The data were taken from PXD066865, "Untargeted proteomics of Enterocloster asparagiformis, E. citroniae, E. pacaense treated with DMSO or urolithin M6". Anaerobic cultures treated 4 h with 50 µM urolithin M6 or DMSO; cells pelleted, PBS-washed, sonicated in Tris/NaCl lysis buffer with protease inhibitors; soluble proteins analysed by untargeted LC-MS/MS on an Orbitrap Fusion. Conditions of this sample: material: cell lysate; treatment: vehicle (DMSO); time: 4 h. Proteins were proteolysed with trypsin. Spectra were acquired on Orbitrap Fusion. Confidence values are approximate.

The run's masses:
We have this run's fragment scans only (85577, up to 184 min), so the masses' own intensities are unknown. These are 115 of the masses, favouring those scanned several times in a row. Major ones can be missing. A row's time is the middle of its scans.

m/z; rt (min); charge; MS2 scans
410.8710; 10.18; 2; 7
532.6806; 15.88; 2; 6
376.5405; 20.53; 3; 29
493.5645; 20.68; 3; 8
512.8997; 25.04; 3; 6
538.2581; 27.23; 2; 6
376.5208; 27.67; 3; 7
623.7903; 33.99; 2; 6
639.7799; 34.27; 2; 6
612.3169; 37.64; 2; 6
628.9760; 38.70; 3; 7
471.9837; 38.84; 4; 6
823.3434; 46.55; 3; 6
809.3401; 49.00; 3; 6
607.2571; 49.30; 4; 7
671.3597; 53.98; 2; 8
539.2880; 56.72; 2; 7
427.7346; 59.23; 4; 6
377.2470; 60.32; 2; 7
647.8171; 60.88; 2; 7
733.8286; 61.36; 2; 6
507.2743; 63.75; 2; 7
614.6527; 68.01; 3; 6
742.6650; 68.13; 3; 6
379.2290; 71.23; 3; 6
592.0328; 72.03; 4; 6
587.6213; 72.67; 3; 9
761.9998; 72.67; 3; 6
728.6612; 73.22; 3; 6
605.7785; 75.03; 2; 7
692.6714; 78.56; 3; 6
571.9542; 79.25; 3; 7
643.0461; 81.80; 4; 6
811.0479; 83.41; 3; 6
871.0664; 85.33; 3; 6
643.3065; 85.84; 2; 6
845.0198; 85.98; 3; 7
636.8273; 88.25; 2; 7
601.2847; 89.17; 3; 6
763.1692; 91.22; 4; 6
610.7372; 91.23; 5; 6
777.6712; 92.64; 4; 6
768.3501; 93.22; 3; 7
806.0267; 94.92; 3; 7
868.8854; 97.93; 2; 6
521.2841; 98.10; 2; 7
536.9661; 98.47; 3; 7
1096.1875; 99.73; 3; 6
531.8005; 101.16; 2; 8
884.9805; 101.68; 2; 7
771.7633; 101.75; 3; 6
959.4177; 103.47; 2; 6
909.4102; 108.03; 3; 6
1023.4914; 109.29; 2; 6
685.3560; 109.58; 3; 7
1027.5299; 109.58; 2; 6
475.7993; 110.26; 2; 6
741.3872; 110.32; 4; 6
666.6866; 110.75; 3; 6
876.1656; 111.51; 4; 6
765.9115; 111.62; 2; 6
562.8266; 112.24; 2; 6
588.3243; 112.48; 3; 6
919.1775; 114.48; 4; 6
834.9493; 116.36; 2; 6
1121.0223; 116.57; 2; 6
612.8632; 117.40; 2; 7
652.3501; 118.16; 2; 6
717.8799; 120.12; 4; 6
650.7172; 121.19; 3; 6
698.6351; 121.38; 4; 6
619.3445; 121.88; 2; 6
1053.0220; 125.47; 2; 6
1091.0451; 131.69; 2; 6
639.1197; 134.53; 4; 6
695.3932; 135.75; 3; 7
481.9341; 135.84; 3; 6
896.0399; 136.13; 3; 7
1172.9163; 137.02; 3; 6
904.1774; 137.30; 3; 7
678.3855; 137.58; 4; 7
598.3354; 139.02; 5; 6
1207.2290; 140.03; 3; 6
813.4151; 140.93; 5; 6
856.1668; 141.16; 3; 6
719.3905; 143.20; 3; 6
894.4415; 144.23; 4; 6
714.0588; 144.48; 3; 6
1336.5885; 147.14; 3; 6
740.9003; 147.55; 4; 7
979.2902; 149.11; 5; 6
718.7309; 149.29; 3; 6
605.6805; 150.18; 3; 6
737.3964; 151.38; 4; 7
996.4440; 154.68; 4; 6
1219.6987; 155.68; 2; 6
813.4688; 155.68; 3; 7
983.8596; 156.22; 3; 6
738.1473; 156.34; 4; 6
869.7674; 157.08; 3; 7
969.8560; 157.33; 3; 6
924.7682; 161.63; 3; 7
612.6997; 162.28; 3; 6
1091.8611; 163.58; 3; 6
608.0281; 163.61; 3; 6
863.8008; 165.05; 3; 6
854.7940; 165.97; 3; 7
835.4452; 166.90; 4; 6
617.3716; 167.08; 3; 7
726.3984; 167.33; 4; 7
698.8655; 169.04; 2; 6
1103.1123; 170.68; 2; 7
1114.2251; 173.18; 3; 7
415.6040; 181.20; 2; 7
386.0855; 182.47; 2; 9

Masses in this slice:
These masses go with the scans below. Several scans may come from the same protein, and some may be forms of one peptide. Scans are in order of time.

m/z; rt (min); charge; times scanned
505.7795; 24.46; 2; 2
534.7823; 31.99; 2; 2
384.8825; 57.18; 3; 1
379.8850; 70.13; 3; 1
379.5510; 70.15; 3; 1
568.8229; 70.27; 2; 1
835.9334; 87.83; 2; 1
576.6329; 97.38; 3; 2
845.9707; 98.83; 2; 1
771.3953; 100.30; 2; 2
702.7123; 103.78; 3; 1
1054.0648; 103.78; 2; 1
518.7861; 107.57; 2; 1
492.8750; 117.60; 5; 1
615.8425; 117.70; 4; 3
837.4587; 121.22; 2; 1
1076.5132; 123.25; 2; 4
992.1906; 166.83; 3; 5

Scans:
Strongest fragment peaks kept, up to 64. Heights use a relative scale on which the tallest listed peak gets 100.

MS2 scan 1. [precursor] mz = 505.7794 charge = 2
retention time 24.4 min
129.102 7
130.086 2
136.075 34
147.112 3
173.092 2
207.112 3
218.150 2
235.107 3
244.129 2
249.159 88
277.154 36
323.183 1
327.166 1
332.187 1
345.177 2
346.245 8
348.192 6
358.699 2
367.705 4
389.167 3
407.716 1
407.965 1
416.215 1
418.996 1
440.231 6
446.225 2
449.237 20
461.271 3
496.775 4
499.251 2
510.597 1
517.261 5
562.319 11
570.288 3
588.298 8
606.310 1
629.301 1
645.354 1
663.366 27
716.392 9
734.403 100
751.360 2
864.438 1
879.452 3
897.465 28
What each peak is: 129.102 [y1-H2O]; 130.086 [y1-NH3]; 136.075 [Imm-Y]; 147.112 [y1]; 173.092 [internal AT]; 207.112 [internal YA-CO]; 218.150 [y2]; 235.107 [internal YA]; 244.129 [internal DK]; 249.159 [a2]; 277.154 [b2]; 323.183 [y6-H2O(2+)]; 327.166 [internal TDK-H2O]; 332.187 [y6(2+)]; 345.177 [internal TDK]; 346.245 [y3]; 348.192 [b3]; 358.699 [y7-H2O(2+)]; 367.705 [y7(2+)]; 389.167 [internal ATTD]; 416.215 [internal TDKA]; 440.231 [y8-H2O(2+)]; 446.225 [internal TTDK]; 449.237 [b4]; 461.271 [y4]; 496.775 [precursor-H2O(2+)]; 562.319 [y5]; 645.354 [y6-H2O]; 663.366 [y6]; 716.392 [y7-H2O]; 734.403 [y7]; 864.438 [b8]; 879.452 [y8-H2O]; 897.465 [y8]
Leading candidate: IYATTDKAK
Match probability: 0.99
From: Glucose-6-phosphate isomerase (pgi, A0ABV2FXC2, Enterocloster citroniae)

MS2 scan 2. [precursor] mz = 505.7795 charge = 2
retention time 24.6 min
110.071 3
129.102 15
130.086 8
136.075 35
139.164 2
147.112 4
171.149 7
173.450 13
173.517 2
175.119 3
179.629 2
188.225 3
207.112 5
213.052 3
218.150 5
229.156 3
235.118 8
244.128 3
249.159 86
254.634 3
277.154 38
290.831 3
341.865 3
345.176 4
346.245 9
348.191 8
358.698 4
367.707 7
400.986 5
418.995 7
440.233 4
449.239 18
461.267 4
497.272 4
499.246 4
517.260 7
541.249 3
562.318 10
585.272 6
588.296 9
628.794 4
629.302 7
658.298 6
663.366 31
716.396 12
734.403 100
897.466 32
Same precursor as scan 1 and at about the same time. Shared peaks include scan 1's y2, y3, y4, y5, y6, y7, y7(2+) and y8.
What each peak is: 129.102 [y1-H2O]; 130.086 [y1-NH3]; 136.075 [Imm-Y]; 147.112 [y1]; 218.150 [y2]; 244.128 [internal DK]; 249.159 [a2]; 277.154 [b2]; 345.176 [internal TDK]; 346.245 [y3]; 348.191 [b3]; 358.698 [y7-H2O(2+)]; 367.707 [y7(2+)]; 440.233 [y8-H2O(2+)]; 449.239 [b4]; 461.267 [y4]; 562.318 [y5]; 663.366 [y6]; 716.396 [y7-H2O]; 734.403 [y7]; 897.466 [y8]
Leading candidate: IYATTDKAK
Match probability: 0.99
From: Glucose-6-phosphate isomerase (pgi, A0ABV2FXC2, Enterocloster citroniae)

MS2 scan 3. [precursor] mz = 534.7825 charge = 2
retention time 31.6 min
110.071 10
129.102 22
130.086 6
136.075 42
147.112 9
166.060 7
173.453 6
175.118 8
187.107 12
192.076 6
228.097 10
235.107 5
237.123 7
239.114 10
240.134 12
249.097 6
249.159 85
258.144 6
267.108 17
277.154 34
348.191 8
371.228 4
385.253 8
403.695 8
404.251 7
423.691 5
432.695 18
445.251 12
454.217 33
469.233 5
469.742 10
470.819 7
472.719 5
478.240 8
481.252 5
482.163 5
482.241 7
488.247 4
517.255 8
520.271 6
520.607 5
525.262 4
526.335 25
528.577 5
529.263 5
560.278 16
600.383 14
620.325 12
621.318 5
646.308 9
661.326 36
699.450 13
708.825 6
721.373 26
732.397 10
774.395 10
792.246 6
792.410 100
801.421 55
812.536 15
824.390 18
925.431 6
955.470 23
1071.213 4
Against scan 2, this peptide measures about 58.01 Da heavier. Shared peaks include scan 2's b2, b3 and y1. Shifted by that mass: that scan's y3 to 404.251, y5 to 620.325, y6 to 721.373, y7 to 792.410, y8 to 955.470.
What each peak is: 129.102 [y1-H2O]; 130.086 [y1-NH3]; 136.075 [Imm-Y]; 147.112 [y1]; 235.107 [internal YA]; 249.159 [a2]; 258.144 [internal K[+58.0055]A]; 277.154 [b2]; 348.191 [b3]; 404.251 [y3]; 469.233 [y8-H2O(2+)]; 478.240 [y8(2+)]; 620.325 [y5]; 721.373 [y6]; 774.395 [y7-H2O]; 792.410 [y7]; 955.470 [y8]
Leading candidate: IYATTDK[+58.0055]AK
Match probability: 0.65
From: Glucose-6-phosphate isomerase (pgi, A0ABV2FXC2, Enterocloster citroniae), if the peptide is right

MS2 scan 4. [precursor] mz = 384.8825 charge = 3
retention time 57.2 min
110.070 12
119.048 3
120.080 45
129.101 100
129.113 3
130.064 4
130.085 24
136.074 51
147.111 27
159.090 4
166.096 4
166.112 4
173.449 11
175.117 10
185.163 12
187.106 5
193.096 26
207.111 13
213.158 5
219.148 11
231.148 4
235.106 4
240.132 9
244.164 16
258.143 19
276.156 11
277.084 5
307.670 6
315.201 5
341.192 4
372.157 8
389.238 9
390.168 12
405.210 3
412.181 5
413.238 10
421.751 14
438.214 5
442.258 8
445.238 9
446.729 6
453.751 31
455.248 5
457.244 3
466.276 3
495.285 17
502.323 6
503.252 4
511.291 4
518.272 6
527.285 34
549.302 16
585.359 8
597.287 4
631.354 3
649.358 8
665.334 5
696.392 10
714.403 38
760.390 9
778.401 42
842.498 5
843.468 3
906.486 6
What each peak is: 120.080 [Imm-F]; 129.101 [y1-H2O]; 130.085 [y1-NH3]; 147.111 [y1]; 219.148 [a2]; 258.143 [y2-H2O]; 276.156 [y2]; 372.157 [internal EM[+15.9949]L-H2O]; 389.238 [y3]; 390.168 [internal EM[+15.9949]L]; 405.210 [internal FKE]; 421.751 [y7-CH4SO(2+)]; 445.238 [y7-NH3(2+)]; 453.751 [y7(2+)]; 495.285 [y8-CH4SO(2+)]; 502.323 [y4]; 503.252 [internal EM[+15.9949]LI]; 527.285 [y8(2+)]; 585.359 [y5-CH4SO]; 649.358 [y5]; 714.403 [y6-CH4SO]; 760.390 [y6-H2O]; 778.401 [y6]; 842.498 [y7-CH4SO]; 906.486 [y7]
Leading candidate: VFKEM[+15.9949]LIEK
Match probability: 0.99
From: Glucose-6-phosphate isomerase (pgi, A0ABV2FXC2, Enterocloster citroniae)

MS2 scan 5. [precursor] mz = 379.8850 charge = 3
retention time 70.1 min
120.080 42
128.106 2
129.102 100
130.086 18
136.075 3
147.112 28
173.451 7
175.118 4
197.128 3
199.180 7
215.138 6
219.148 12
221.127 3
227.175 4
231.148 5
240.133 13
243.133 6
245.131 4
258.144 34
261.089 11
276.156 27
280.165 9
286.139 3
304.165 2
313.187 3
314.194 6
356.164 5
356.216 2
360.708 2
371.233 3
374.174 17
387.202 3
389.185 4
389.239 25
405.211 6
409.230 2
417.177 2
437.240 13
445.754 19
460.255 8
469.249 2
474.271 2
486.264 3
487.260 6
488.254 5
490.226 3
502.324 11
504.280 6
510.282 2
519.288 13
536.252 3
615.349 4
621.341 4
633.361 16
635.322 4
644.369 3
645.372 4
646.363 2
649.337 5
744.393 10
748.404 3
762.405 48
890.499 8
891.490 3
What each peak is: 120.080 [Imm-F]; 129.102 [y1-H2O]; 130.086 [y1-NH3]; 147.112 [y1]; 199.180 [internal LI-CO]; 215.138 [internal IE-CO]; 219.148 [a2]; 227.175 [internal LI]; 243.133 [internal IE]; 245.131 [internal ML]; 258.144 [y2-H2O]; 261.089 [internal EM]; 276.156 [y2]; 356.164 [internal EML-H2O]; 356.216 [internal LIE]; 374.174 [internal EML]; 387.202 [internal FKE-H2O]; 389.185 [internal KEM]; 389.239 [y3]; 405.211 [internal FKE]; 437.240 [y7-NH3(2+)]; 445.754 [y7(2+)]; 487.260 [internal EMLI]; 502.324 [y4]; 504.280 [b4]; 510.282 [y8-H2O(2+)]; 519.288 [y8(2+)]; 536.252 [internal FKEM]; 615.349 [y5-H2O]; 633.361 [y5]; 635.322 [b5]; 744.393 [y6-H2O]; 748.404 [b6]; 762.405 [y6]; 890.499 [y7]
Leading candidate: VFKEMLIEK picked at isotope +1
Match probability: 0.99
From: Glucose-6-phosphate isomerase (pgi, A0ABV2FXC2, Enterocloster citroniae)

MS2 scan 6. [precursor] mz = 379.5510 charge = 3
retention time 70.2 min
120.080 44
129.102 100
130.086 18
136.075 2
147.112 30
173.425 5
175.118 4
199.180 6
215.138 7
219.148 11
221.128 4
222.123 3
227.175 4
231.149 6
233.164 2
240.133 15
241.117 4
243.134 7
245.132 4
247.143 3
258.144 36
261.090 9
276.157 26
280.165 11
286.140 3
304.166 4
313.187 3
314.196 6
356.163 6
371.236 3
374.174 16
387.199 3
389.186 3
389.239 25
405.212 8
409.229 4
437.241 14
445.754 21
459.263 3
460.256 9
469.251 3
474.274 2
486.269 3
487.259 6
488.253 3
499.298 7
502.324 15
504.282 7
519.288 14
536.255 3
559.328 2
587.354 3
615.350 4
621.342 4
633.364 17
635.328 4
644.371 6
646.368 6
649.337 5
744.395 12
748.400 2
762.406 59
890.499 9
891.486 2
Compared with scan 4, this peptide measures about 15.99 Da lighter. Recurring here: scan 4's y1, y2, y3 and y4. Shifted by that mass, divided by the ion's charge: that scan's y5 to 633.364, y6 to 762.406, y7 to 890.499, y7(2+) to 445.754, y8(2+) to 519.288.
What each peak is: 120.080 [Imm-F]; 129.102 [y1-H2O]; 130.086 [y1-NH3]; 147.112 [y1]; 199.180 [internal LI-CO]; 215.138 [internal IE-CO]; 219.148 [a2]; 227.175 [internal LI]; 243.134 [internal IE]; 245.132 [internal ML]; 247.143 [b2]; 258.144 [y2-H2O]; 261.090 [internal EM]; 276.157 [y2]; 356.163 [internal EML-H2O]; 374.174 [internal EML]; 387.199 [internal FKE-H2O]; 389.186 [internal KEM]; 389.239 [y3]; 405.212 [internal FKE]; 437.241 [y7-NH3(2+)]; 445.754 [y7(2+)]; 486.269 [b4-H2O]; 487.259 [b4-NH3]; 502.324 [y4]; 504.282 [b4]; 519.288 [y8(2+)]; 536.255 [internal FKEM]; 615.350 [y5-H2O]; 633.364 [y5]; 635.328 [b5]; 744.395 [y6-H2O]; 748.400 [b6]; 762.406 [y6]; 890.499 [y7]
Leading candidate: VFKEMLIEK
Match probability: 0.99
From: Glucose-6-phosphate isomerase (pgi, A0ABV2FXC2, Enterocloster citroniae)

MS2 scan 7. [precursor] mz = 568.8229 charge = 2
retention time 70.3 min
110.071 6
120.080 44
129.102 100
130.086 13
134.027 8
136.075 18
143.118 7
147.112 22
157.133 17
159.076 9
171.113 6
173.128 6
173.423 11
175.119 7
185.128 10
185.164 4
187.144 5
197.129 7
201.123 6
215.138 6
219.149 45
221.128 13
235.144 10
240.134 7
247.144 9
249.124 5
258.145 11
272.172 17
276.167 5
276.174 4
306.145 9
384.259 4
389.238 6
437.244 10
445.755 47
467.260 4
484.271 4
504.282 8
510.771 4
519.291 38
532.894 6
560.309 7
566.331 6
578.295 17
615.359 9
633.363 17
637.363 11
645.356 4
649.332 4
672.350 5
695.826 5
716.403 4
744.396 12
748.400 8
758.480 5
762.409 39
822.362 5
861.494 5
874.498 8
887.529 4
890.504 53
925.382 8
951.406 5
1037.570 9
The same neutral mass as scan 6, in a different charge state and at about the same time. Shared peaks include that scan's b6, y1, y3, y5, y6, y7, y7(2+) and y8(2+).
What each peak is: 120.080 [Imm-F]; 129.102 [y1-H2O]; 130.086 [y1-NH3]; 147.112 [y1]; 219.149 [a2]; 247.144 [b2]; 258.145 [y2-H2O]; 389.238 [y3]; 437.244 [y7-NH3(2+)]; 445.755 [y7(2+)]; 504.282 [b4]; 510.771 [y8-NH3(2+)]; 519.291 [y8(2+)]; 560.309 [precursor-NH3(2+)]; 615.359 [y5-H2O]; 633.363 [y5]; 744.396 [y6-H2O]; 748.400 [b6]; 762.409 [y6]; 861.494 [b7]; 890.504 [y7]; 1037.570 [y8]
Leading candidate: VFKEMLIEK
Match probability: 0.99
From: Glucose-6-phosphate isomerase (pgi, A0ABV2FXC2, Enterocloster citroniae)

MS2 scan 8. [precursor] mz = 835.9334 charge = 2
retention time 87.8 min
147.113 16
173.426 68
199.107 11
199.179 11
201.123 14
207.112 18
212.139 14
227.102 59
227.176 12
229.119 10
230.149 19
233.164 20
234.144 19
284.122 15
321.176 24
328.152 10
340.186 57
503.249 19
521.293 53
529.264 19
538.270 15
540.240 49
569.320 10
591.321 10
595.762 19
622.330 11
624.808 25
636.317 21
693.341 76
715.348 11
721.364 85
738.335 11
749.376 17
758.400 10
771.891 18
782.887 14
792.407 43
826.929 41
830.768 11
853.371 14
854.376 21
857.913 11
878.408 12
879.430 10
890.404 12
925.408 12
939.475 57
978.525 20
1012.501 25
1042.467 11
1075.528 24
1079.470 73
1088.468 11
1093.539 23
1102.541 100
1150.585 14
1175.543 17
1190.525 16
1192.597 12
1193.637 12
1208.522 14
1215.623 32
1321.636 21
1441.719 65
What each peak is: 147.113 [y1]; 199.107 [internal TP]; 201.123 [internal SI]; 212.139 [b2-H2O]; 227.102 [internal PE]; 230.149 [b2]; 234.144 [y2]; 321.176 [y3]; 328.152 [internal TPE]; 340.186 [internal PEI]; 503.249 [internal PEIY]; 521.293 [y5]; 636.317 [y6]; 693.341 [y7]; 721.364 [y13(2+)]; 771.891 [y14(2+)]; 792.407 [y8]; 826.929 [precursor-H2O(2+)]; 939.475 [y9]; 978.525 [b8]; 1102.541 [y10]; 1150.585 [b10]; 1215.623 [y11]; 1441.719 [y13]
Leading candidate: KTPEIYFVGN[+0.9840]SISSK
Match probability: 0.99
From: Glucose-6-phosphate isomerase (pgi, A0ABV2FXC2, Enterocloster citroniae)

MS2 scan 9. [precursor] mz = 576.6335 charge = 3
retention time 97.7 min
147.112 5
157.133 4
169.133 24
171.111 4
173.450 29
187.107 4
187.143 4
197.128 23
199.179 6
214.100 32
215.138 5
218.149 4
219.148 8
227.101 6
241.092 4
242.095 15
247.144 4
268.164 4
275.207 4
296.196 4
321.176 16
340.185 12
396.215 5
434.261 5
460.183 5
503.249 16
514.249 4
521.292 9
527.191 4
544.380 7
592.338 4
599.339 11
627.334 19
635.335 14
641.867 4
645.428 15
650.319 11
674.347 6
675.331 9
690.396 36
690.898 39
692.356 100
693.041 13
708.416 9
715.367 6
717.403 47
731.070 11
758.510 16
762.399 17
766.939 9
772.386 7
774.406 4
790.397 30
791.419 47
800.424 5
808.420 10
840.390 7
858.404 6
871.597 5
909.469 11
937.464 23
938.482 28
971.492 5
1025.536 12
Compared with scan 8, the neutral mass is about 57.03 Da heavier. The peaks in common include that scan's y1, y3 and y5.
What each peak is: 147.112 [y1]; 219.148 [internal FV-CO]; 227.101 [internal PE]; 247.144 [internal FV]; 321.176 [y3]; 340.185 [internal PEI]; 396.215 [y8(2+)]; 434.261 [y4]; 503.249 [internal PEIY]; 514.249 [b4]; 521.292 [y5]; 599.339 [a5]; 627.334 [b5]; 635.335 [y6]; 650.319 [internal PEIYF]; 674.347 [y7-H2O]; 675.331 [y7-NH3]; 692.356 [y7]; 762.399 [a6]; 772.386 [b6-H2O]; 790.397 [b6]; 791.419 [y8]; 909.469 [a7]; 937.464 [b7]
Leading candidate: K[+58.0055]TPEIYFVGNSISSK
Match probability: 0.75
From: Glucose-6-phosphate isomerase (pgi, A0ABV2FXC2, Enterocloster citroniae), if the peptide is right

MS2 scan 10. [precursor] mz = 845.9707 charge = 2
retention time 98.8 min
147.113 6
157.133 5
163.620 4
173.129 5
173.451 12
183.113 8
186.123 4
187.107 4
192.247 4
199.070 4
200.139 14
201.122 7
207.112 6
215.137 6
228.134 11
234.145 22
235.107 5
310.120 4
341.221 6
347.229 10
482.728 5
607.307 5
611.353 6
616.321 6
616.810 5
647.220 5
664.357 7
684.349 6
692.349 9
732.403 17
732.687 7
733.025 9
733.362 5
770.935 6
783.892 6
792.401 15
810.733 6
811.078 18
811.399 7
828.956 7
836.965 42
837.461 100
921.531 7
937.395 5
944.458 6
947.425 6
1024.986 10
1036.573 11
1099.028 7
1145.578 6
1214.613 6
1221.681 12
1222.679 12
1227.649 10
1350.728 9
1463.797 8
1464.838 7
What each peak is: 147.113 [y1]; 173.129 [internal SI-CO]; 183.113 [internal SI-H2O]; 186.123 [internal GK]; 200.139 [a2]; 201.122 [internal SI]; 207.112 [internal FS-CO]; 228.134 [b2]; 234.145 [y2]; 235.107 [internal FS]; 341.221 [b3]; 347.229 [y3]; 607.307 [b11-H2O(2+)]; 611.353 [y11(2+)]; 616.321 [b11(2+)]; 664.357 [b12-NH3(2+)]; 732.403 [y13(2+)]; 836.965 [precursor-H2O(2+)]; 837.461 [precursor-NH3(2+)]; 921.531 [y8]; 1036.573 [y9]; 1214.613 [b11-NH3]; 1221.681 [y11]; 1222.679 [y11 13C]; 1350.728 [y12]; 1463.797 [y13]
Leading candidate: QVLEGKDFSINIISK
Match probability: 0.99
From: Glucose-6-phosphate isomerase (pgi, A0ABV2FXC2, Enterocloster citroniae)

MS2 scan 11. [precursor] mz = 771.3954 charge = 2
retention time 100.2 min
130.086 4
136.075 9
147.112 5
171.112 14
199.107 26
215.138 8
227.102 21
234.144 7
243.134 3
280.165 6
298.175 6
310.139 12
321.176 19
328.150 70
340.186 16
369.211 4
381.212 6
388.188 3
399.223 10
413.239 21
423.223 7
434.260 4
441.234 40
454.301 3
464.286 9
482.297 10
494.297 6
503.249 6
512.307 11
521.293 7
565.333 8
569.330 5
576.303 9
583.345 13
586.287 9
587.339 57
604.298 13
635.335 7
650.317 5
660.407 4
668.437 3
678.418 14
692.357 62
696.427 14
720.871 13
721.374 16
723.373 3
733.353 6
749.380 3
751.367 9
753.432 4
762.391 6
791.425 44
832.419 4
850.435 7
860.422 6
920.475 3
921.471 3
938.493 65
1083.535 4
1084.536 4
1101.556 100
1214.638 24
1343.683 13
Against scan 8, this peptide measures about 129.08 Da lighter. Recurring here: that scan's y1, y2, y3 and y5.
What each peak is: 130.086 [y1-NH3]; 136.075 [Imm-Y]; 147.112 [y1]; 171.112 [a2]; 199.107 [b2]; 215.138 [internal EI-CO]; 227.102 [internal PE]; 234.144 [y2]; 243.134 [internal EI]; 310.139 [b3-H2O]; 321.176 [y3]; 328.150 [b3]; 340.186 [internal PEI]; 413.239 [a4]; 423.223 [b4-H2O]; 434.260 [y4]; 441.234 [b4]; 503.249 [internal PEIY]; 521.293 [y5]; 576.303 [a5]; 586.287 [b5-H2O]; 604.298 [b5]; 635.335 [y6]; 650.317 [internal PEIYF]; 692.357 [y7]; 720.871 [y13(2+)]; 721.374 [y13(2+) 13C]; 723.373 [a6]; 733.353 [b6-H2O]; 751.367 [b6]; 762.391 [precursor-H2O(2+)]; 791.425 [y8]; 832.419 [b7-H2O]; 850.435 [b7]; 920.475 [y9-H2O]; 921.471 [y9-NH3]; 938.493 [y9]; 1084.536 [y10-NH3]; 1101.556 [y10]; 1214.638 [y11]; 1343.683 [y12]
Leading candidate: TPEIYFVGNSISSK
Match probability: 0.99
From: Glucose-6-phosphate isomerase (pgi, A0ABV2FXC2, Enterocloster citroniae)

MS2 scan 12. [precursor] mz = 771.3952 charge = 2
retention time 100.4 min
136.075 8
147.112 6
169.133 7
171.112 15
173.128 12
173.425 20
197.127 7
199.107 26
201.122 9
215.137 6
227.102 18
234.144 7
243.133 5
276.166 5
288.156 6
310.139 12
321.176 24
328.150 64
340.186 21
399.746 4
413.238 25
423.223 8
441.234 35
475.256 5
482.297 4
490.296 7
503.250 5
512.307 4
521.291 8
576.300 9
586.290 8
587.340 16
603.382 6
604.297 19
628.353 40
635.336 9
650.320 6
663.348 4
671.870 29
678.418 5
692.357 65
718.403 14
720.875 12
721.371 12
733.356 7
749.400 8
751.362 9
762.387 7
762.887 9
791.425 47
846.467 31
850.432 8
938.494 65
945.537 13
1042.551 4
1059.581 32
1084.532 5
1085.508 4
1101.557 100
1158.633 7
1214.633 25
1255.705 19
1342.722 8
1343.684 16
Same precursor as scan 11 and at about the same time. The peaks in common include scan 11's y6, y7, y8, y9, y10, y11, y12 and y13(2+).
What each peak is: 136.075 [Imm-Y]; 147.112 [y1]; 171.112 [a2]; 173.128 [internal SI-CO]; 199.107 [b2]; 201.122 [internal SI]; 215.137 [internal EI-CO]; 227.102 [internal PE]; 234.144 [y2]; 243.133 [internal EI]; 288.156 [internal SIS]; 310.139 [b3-H2O]; 321.176 [y3]; 328.150 [b3]; 340.186 [internal PEI]; 413.238 [a4]; 423.223 [b4-H2O]; 441.234 [b4]; 503.250 [internal PEIY]; 521.291 [y5]; 576.300 [a5]; 586.290 [b5-H2O]; 604.297 [b5]; 635.336 [y6]; 650.320 [internal PEIYF]; 692.357 [y7]; 720.875 [y13(2+)]; 721.371 [y13(2+) 13C]; 733.356 [b6-H2O]; 751.362 [b6]; 762.387 [precursor-H2O(2+)]; 762.887 [precursor-NH3(2+)]; 791.425 [y8]; 850.432 [b7]; 938.494 [y9]; 1084.532 [y10-NH3]; 1101.557 [y10]; 1214.633 [y11]; 1343.684 [y12]
Leading candidate: TPEIYFVGNSISSK
Match probability: 0.99
From: Glucose-6-phosphate isomerase (pgi, A0ABV2FXC2, Enterocloster citroniae)

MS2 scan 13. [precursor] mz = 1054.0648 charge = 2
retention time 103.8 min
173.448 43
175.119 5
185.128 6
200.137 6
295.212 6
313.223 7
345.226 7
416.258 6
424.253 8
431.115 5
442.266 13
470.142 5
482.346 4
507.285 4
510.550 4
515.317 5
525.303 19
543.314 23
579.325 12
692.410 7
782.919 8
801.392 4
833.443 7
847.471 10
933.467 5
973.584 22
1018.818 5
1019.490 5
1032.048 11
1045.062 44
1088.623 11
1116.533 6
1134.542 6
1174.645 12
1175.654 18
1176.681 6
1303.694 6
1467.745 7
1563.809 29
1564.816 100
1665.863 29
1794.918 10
What each peak is: 175.119 [y1]; 185.128 [internal AL]; 200.137 [b2]; 295.212 [b3-H2O]; 313.223 [b3]; 345.226 [y3]; 416.258 [y4]; 424.253 [b4-H2O]; 442.266 [b4]; 515.317 [a5]; 525.303 [b5-H2O]; 543.314 [b5]; 579.325 [y5]; 692.410 [y6]; 973.584 [y9]; 1019.490 [b9]; 1045.062 [precursor-NH3(2+)]; 1116.533 [b10-NH3]; 1174.645 [y11]; 1175.654 [y11 13C]; 1303.694 [y12]; 1563.809 [y14]; 1564.816 [y14 13C]
Leading candidate: KALETPYESNPALLYAAVR picked at isotope +1
Match probability: 0.60
Other contenders: KALETPYESN[+0.9840]PALLYAAVR, 0.40
A deamidated peptide is hard to tell from a heavier isotope of the unmodified one.
From: Glucose-6-phosphate isomerase (pgi, A0ABV2FXC2, Enterocloster citroniae)

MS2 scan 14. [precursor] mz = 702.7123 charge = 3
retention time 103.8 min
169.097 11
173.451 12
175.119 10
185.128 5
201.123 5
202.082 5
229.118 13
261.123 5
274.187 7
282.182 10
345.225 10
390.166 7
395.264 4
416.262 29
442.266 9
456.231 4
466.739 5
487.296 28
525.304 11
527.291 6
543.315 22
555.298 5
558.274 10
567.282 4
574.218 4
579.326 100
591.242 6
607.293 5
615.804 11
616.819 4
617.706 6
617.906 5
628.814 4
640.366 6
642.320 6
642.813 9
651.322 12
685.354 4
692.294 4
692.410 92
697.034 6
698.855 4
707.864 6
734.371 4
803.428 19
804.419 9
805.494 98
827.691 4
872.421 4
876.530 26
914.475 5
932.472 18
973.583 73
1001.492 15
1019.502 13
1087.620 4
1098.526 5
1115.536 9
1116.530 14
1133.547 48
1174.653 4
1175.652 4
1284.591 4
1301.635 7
What each peak is: 169.097 [internal PA]; 175.119 [y1]; 185.128 [internal AL]; 202.082 [internal SN]; 261.123 [internal PY]; 274.187 [y2]; 282.182 [internal PAL]; 345.225 [y3]; 390.166 [internal PYE]; 395.264 [internal PALL]; 416.262 [y4]; 442.266 [b4]; 466.739 [b8(2+)]; 487.296 [y9(2+)]; 525.304 [b5-H2O]; 543.315 [b5]; 558.274 [b10-H2O(2+)]; 567.282 [b10(2+)]; 579.326 [y5]; 591.242 [internal PYESN]; 607.293 [b11-NH3(2+)]; 615.804 [b11(2+)]; 640.366 [b6]; 642.320 [b12-H2O(2+)]; 642.813 [b12-NH3(2+)]; 651.322 [b12(2+)]; 692.410 [y6]; 697.034 [precursor-NH3(3+)]; 698.855 [b13-H2O(2+)]; 707.864 [b13(2+)]; 803.428 [b7]; 805.494 [y7]; 876.530 [y8]; 932.472 [b8]; 973.583 [y9]; 1001.492 [b9-H2O]; 1019.502 [b9]; 1087.620 [y10]; 1115.536 [b10-H2O]; 1116.530 [b10-NH3]; 1133.547 [b10]; 1174.653 [y11]; 1175.652 [y11 13C]; 1301.635 [b12]
Leading candidate: KALETPYESNPALLYAAVR
Match probability: 0.99
From: Glucose-6-phosphate isomerase (pgi, A0ABV2FXC2, Enterocloster citroniae)

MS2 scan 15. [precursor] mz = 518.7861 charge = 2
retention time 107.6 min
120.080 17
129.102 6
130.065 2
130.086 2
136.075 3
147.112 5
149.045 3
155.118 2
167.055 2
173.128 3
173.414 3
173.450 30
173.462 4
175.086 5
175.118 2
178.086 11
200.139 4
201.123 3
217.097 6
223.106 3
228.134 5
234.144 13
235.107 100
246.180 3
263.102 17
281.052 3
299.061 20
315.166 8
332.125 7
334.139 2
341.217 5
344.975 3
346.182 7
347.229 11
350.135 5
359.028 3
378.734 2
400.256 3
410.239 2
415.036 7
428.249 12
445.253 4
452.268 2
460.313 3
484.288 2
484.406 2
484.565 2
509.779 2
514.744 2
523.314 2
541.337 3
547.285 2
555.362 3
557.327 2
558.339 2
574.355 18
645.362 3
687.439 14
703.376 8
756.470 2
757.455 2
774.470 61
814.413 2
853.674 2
Against scan 10, this peptide measures about 654.37 Da lighter. Recurring here: that scan's y1, y2 and y3.
What each peak is: 120.080 [Imm-F]; 129.102 [y1-H2O]; 130.086 [y1-NH3]; 147.112 [y1]; 173.128 [internal SI-CO]; 200.139 [internal IN-CO]; 201.123 [internal SI]; 228.134 [internal IN]; 234.144 [y2]; 235.107 [a2]; 263.102 [b2]; 315.166 [internal SIN]; 332.125 [b3-H2O]; 341.217 [internal INI]; 347.229 [y3]; 350.135 [b3]; 378.734 [y7-H2O(2+)]; 428.249 [internal SINI]; 452.268 [y8-H2O(2+)]; 460.313 [y4]; 509.779 [precursor-H2O(2+)]; 557.327 [y5-NH3]; 574.355 [y5]; 687.439 [y6]; 774.470 [y7]
Leading candidate: DFSINIISK
Match probability: 0.99
From: Glucose-6-phosphate isomerase (pgi, A0ABV2FXC2, Enterocloster citroniae)

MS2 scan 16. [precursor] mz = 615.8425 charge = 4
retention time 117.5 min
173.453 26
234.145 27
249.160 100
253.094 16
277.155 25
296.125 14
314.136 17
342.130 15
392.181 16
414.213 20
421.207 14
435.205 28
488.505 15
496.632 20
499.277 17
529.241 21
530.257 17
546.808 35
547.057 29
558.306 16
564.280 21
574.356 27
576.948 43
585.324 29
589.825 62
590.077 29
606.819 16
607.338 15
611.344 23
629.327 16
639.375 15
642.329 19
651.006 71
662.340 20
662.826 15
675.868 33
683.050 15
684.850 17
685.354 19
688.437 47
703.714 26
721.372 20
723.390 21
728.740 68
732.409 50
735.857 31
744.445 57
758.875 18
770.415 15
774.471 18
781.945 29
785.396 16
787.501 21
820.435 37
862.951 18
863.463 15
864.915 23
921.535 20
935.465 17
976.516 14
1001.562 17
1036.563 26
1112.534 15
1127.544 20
Relative to scan 10, this peptide measures about 769.41 Da heavier. Recurring here: that scan's y2, y8, y9, y11(2+) and y13(2+).
What each peak is: 234.145 [y2]; 249.160 [a2]; 277.155 [b2]; 414.213 [b3]; 499.277 [b8(2+)]; 529.241 [b4]; 546.808 [y19(4+)]; 547.057 [y19(4+) 13C]; 574.356 [y5]; 611.344 [y11(2+)]; 642.329 [b5]; 675.868 [y12(2+)]; 683.050 [y18(3+)]; 728.740 [y19(3+)]; 732.409 [y13(2+)]; 770.415 [b6]; 774.471 [y7]; 781.945 [y14(2+)]; 921.535 [y8]; 1036.563 [y9]
Leading candidate: YIHDLKQVLEGKDFSINIISK
Match probability: 0.99
From: Glucose-6-phosphate isomerase (pgi, A0ABV2FXC2, Enterocloster citroniae)

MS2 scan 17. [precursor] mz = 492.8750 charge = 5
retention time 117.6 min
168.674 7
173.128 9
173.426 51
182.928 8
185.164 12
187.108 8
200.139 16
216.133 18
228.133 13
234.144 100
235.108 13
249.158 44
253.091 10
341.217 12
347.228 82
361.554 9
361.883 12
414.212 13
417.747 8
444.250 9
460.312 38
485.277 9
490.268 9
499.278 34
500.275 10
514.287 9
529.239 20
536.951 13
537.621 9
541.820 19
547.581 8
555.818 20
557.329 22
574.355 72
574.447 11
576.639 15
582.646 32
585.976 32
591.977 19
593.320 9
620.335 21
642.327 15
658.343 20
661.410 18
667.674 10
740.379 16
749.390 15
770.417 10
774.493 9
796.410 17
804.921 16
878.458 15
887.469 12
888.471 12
Same neutral mass as scan 16, in a different charge state and at about the same time. Shared peaks include scan 16's b3, b4, b5, b6, b8(2+), y2 and y5.
What each peak is: 200.139 [internal QV-CO]; 216.133 [y2-H2O]; 228.133 [internal QV]; 234.144 [y2]; 235.108 [internal FS]; 249.158 [a2]; 253.091 [internal HD]; 341.217 [internal QVL]; 347.228 [y3]; 414.212 [b3]; 460.312 [y4]; 490.268 [b8-H2O(2+)]; 499.278 [b8(2+)]; 529.239 [b4]; 555.818 [b9(2+)]; 557.329 [y5-NH3]; 574.355 [y5]; 591.977 [b15(3+)]; 620.335 [b10(2+)]; 642.327 [b5]; 770.417 [b6]; 878.458 [b15-H2O(2+)]; 887.469 [b15(2+)]
Leading candidate: YIHDLKQVLEGKDFSINIISK
Match probability: 0.99
From: Glucose-6-phosphate isomerase (pgi, A0ABV2FXC2, Enterocloster citroniae)

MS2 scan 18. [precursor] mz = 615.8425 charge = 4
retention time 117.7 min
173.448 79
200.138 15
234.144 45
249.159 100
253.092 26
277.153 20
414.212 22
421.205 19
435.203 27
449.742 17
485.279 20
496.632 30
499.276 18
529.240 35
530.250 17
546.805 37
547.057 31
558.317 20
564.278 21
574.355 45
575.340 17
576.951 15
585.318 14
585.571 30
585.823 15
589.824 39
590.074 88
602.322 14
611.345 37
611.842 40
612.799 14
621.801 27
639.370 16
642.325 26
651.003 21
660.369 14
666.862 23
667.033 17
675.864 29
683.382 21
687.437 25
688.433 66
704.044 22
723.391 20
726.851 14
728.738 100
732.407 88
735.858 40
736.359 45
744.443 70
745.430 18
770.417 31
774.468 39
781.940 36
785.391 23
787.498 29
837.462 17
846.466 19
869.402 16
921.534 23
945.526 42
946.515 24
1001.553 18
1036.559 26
Same precursor as scan 16 and at about the same time. Recurring here: that scan's y8, y9, y11(2+), y12(2+), y13(2+), y14(2+), y19(3+) and y19(4+).
What each peak is: 234.144 [y2]; 249.159 [a2]; 253.092 [internal HD]; 277.153 [b2]; 414.212 [b3]; 449.742 [b7(2+)]; 499.276 [b8(2+)]; 529.240 [b4]; 546.805 [y19(4+)]; 547.057 [y19(4+) 13C]; 574.355 [y5]; 611.345 [y11(2+)]; 611.842 [y11(2+) 13C]; 642.325 [b5]; 666.862 [y12-H2O(2+)]; 675.864 [y12(2+)]; 687.437 [y6]; 728.738 [y19(3+)]; 732.407 [y13(2+)]; 770.417 [b6]; 774.468 [y7]; 781.940 [y14(2+)]; 837.462 [y15-NH3(2+)]; 921.534 [y8]; 1036.559 [y9]
Leading candidate: YIHDLKQVLEGKDFSINIISK
Match probability: 0.99
From: Glucose-6-phosphate isomerase (pgi, A0ABV2FXC2, Enterocloster citroniae)

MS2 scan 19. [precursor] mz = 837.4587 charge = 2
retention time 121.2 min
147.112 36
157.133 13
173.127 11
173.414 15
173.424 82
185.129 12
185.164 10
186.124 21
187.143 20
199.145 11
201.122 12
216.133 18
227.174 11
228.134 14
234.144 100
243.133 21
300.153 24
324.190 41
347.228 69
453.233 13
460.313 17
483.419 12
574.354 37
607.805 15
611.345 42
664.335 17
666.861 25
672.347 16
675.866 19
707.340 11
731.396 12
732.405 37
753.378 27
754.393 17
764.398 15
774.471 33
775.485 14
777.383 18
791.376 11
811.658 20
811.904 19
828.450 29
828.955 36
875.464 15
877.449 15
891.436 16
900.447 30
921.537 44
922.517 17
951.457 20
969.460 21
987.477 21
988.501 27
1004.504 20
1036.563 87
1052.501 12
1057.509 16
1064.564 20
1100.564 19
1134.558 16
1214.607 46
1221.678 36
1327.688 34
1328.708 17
Relative to scan 10, this peptide measures about 17.02 Da lighter. The peaks in common include that scan's y1, y2, y3, y8, y9, y11, y11(2+) and y13(2+). Shifted by that mass, divided by the ion's charge: scan 10's b3 to 324.190, b11(2+) to 607.805.
What each peak is: 147.112 [y1]; 173.127 [internal SI-CO]; 186.124 [internal GK]; 201.122 [internal SI]; 216.133 [y2-H2O]; 227.174 [internal II]; 228.134 [internal IN]; 234.144 [y2]; 243.133 [internal LE]; 300.153 [internal LEG]; 324.190 [b3]; 347.228 [y3]; 453.233 [b4]; 460.313 [y4]; 574.354 [y5]; 607.805 [b11(2+)]; 611.345 [y11(2+)]; 666.861 [y12-H2O(2+)]; 675.866 [y12(2+)]; 732.405 [y13(2+)]; 753.378 [b7]; 764.398 [b14(2+)]; 774.471 [y7]; 828.450 [precursor-H2O(2+)]; 828.955 [precursor-H2O(2+) 13C]; 900.447 [b8]; 921.537 [y8]; 969.460 [b9-H2O]; 987.477 [b9]; 1036.563 [y9]; 1100.564 [b10]; 1214.607 [b11]; 1221.678 [y11]; 1327.688 [b12]
Leading candidate: [-17.0265]-QVLEGKDFSINIISK
Match probability: 0.99
From: Glucose-6-phosphate isomerase (pgi, A0ABV2FXC2, Enterocloster citroniae)

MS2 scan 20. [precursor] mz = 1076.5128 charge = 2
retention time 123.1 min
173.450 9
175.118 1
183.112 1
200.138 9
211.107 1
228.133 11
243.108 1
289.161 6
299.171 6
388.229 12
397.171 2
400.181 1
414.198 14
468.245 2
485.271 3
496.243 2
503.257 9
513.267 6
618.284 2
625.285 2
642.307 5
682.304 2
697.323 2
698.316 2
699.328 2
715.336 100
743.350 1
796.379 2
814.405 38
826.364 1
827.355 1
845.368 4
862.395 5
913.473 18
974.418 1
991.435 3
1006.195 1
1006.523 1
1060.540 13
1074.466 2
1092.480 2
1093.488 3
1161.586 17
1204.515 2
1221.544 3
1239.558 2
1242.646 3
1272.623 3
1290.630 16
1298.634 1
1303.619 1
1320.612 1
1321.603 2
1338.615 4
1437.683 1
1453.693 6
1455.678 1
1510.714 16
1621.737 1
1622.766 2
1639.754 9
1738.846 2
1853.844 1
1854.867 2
What each peak is: 175.118 [y1]; 200.138 [a2]; 211.107 [b2-NH3]; 228.133 [b2]; 289.161 [y3]; 299.171 [b3]; 388.229 [y4]; 397.171 [b4-NH3]; 414.198 [b4]; 485.271 [a5]; 496.243 [b5-NH3]; 503.257 [y5]; 513.267 [b5]; 618.284 [y6]; 625.285 [b6-NH3]; 642.307 [b6]; 682.304 [b7-NH3]; 697.323 [y7-H2O]; 698.316 [y7-NH3]; 699.328 [b7]; 715.336 [y7]; 814.405 [y8]; 845.368 [b8-NH3]; 862.395 [b8]; 913.473 [y9]; 991.435 [b9]; 1060.540 [y10]; 1074.466 [b10-H2O]; 1092.480 [b10]; 1093.488 [b10 13C]; 1161.586 [y11]; 1221.544 [b11-H2O]; 1239.558 [b11]; 1272.623 [y12-H2O]; 1290.630 [y12]; 1320.612 [b12-H2O]; 1321.603 [b12-NH3]; 1338.615 [b12]; 1437.683 [b13]; 1453.693 [y13]; 1510.714 [y14]; 1621.737 [y15-H2O]; 1639.754 [y15]; 1853.844 [y17]
Leading candidate: NLADVEGYETFVVPDDVGGR
Match probability: 0.99
From: Glucose-6-phosphate isomerase (pgi, A0ABV2FXC2, Enterocloster citroniae)

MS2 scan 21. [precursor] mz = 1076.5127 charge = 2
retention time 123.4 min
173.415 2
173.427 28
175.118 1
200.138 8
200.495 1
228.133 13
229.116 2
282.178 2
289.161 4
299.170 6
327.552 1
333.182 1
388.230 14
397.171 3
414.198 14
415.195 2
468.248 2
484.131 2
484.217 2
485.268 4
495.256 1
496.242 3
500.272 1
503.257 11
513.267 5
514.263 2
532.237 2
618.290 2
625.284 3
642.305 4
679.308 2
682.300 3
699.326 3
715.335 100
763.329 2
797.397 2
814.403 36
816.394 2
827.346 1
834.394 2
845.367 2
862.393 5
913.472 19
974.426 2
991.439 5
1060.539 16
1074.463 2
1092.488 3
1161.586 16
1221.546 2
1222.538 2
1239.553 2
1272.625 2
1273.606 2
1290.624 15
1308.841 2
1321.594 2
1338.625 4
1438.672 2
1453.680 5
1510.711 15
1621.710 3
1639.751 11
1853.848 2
The same precursor as scan 20 and at about the same time. Recurring here: scan 20's y9, y10, y11, y12, y13, y14, y15 and y17.
What each peak is: 175.118 [y1]; 200.138 [a2]; 228.133 [b2]; 229.116 [internal VE]; 289.161 [y3]; 299.170 [b3]; 388.230 [y4]; 397.171 [b4-NH3]; 414.198 [b4]; 485.268 [a5]; 495.256 [b5-H2O]; 496.242 [b5-NH3]; 503.257 [y5]; 513.267 [b5]; 618.290 [y6]; 625.284 [b6-NH3]; 642.305 [b6]; 682.300 [b7-NH3]; 699.326 [b7]; 715.335 [y7]; 814.403 [y8]; 834.394 [a8]; 845.367 [b8-NH3]; 862.393 [b8]; 913.472 [y9]; 991.439 [b9]; 1060.539 [y10]; 1074.463 [b10-H2O]; 1092.488 [b10]; 1161.586 [y11]; 1221.546 [b11-H2O]; 1222.538 [b11-NH3]; 1239.553 [b11]; 1272.625 [y12-H2O]; 1273.606 [y12-NH3]; 1290.624 [y12]; 1321.594 [b12-NH3]; 1338.625 [b12]; 1453.680 [y13]; 1510.711 [y14]; 1639.751 [y15]; 1853.848 [y17]
Leading candidate: NLADVEGYETFVVPDDVGGR
Match probability: 0.99
From: Glucose-6-phosphate isomerase (pgi, A0ABV2FXC2, Enterocloster citroniae)

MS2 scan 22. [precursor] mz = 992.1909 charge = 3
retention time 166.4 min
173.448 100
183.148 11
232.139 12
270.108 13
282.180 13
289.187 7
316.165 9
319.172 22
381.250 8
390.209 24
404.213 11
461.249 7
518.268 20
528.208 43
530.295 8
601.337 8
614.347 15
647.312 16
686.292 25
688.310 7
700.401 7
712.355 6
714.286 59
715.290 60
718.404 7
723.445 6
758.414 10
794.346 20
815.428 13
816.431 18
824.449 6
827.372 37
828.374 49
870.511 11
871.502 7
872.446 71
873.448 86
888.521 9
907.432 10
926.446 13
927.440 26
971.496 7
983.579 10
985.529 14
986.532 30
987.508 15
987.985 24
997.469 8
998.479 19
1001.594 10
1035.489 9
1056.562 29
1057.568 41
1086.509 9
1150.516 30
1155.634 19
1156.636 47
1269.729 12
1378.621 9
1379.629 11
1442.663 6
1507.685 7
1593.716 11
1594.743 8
What each peak is: 232.139 [y2]; 282.180 [internal PIA]; 316.165 [b3-H2O]; 319.172 [y3]; 381.250 [internal GLLP]; 390.209 [y4]; 461.249 [y5]; 518.268 [y6]; 530.295 [b5-H2O]; 601.337 [b6-H2O]; 647.312 [y7]; 700.401 [b7-H2O]; 718.404 [b7]; 794.346 [y8]; 870.511 [b9-H2O]; 888.521 [b9]; 907.432 [y9]; 971.496 [y10-CH4SO]; 1001.594 [b10]; 1035.489 [y10]; 1150.516 [y11]; 1378.621 [y13]; 1379.629 [y13 13C]; 1593.716 [y16]
Leading candidate: FSVLTAVGLLPIAVSGADIDQLM[+15.9949]EGAASGR
Match probability: 0.99
From: Glucose-6-phosphate isomerase (pgi, A0ABV2FXC2, Enterocloster citroniae)

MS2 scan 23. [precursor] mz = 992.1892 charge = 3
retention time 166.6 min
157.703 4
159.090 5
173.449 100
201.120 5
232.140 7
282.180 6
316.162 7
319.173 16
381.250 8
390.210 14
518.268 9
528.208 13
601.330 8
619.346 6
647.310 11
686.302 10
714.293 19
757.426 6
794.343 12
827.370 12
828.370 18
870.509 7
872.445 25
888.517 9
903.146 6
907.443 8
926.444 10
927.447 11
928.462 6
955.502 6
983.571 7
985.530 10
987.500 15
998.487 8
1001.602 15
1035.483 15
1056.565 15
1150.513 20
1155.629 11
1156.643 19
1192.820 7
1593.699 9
The same precursor as scan 22 and at about the same time. Shared peaks include scan 22's y3, y4, y6, y7, y8, y10, y11 and y16.
What each peak is: 232.140 [y2]; 282.180 [internal PIA]; 316.162 [b3-H2O]; 319.173 [y3]; 381.250 [internal GLLP]; 390.210 [y4]; 518.268 [y6]; 601.330 [b6-H2O]; 619.346 [b6]; 647.310 [y7]; 757.426 [b8-H2O]; 794.343 [y8]; 870.509 [b9-H2O]; 888.517 [b9]; 1001.602 [b10]; 1035.483 [y10]; 1150.513 [y11]; 1593.699 [y16]
Leading candidate: FSVLTAVGLLPIAVSGADIDQLM[+15.9949]EGAASGR
Match probability: 0.90
From: Glucose-6-phosphate isomerase (pgi, A0ABV2FXC2, Enterocloster citroniae)

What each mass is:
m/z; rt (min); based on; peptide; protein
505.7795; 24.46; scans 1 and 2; IYATTDKAK; pgi
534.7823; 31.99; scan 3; IYATTDK[+58.0055]AK (uncertain); pgi, if the peptide is right
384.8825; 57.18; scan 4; VFKEM[+15.9949]LIEK; pgi
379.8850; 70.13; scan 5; VFKEMLIEK picked at isotope +1; pgi
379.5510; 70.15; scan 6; VFKEMLIEK; pgi
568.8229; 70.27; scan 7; VFKEMLIEK; pgi
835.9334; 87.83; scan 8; KTPEIYFVGN[+0.9840]SISSK; pgi
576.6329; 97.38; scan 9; K[+58.0055]TPEIYFVGNSISSK (uncertain); pgi, if the peptide is right
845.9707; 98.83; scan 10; QVLEGKDFSINIISK; pgi
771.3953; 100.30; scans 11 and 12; TPEIYFVGNSISSK; pgi
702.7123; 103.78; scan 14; KALETPYESNPALLYAAVR; pgi
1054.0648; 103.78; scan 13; KALETPYESNPALLYAAVR picked at isotope +1 (uncertain); pgi
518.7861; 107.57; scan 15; DFSINIISK; pgi
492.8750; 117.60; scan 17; YIHDLKQVLEGKDFSINIISK; pgi
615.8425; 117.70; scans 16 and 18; YIHDLKQVLEGKDFSINIISK; pgi
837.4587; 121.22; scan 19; [-17.0265]-QVLEGKDFSINIISK; pgi
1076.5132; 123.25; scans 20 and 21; NLADVEGYETFVVPDDVGGR; pgi
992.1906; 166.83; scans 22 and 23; FSVLTAVGLLPIAVSGADIDQLM[+15.9949]EGAASGR; pgi

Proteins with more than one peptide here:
- Scans 1, 2, 4, 5, 6, 7, 8, 10, 11, 12, 13, 14, 15, 16, 17, 18, 19, 20, 21, 22 and 23: 10 peptides of Glucose-6-phosphate isomerase (pgi, A0ABV2FXC2, Enterocloster citroniae). These scans cover residues 110-145, 158-166, 176-184, 189-238 and 240-258 of its 449 residues. Scans 3 and 9 may belong here too.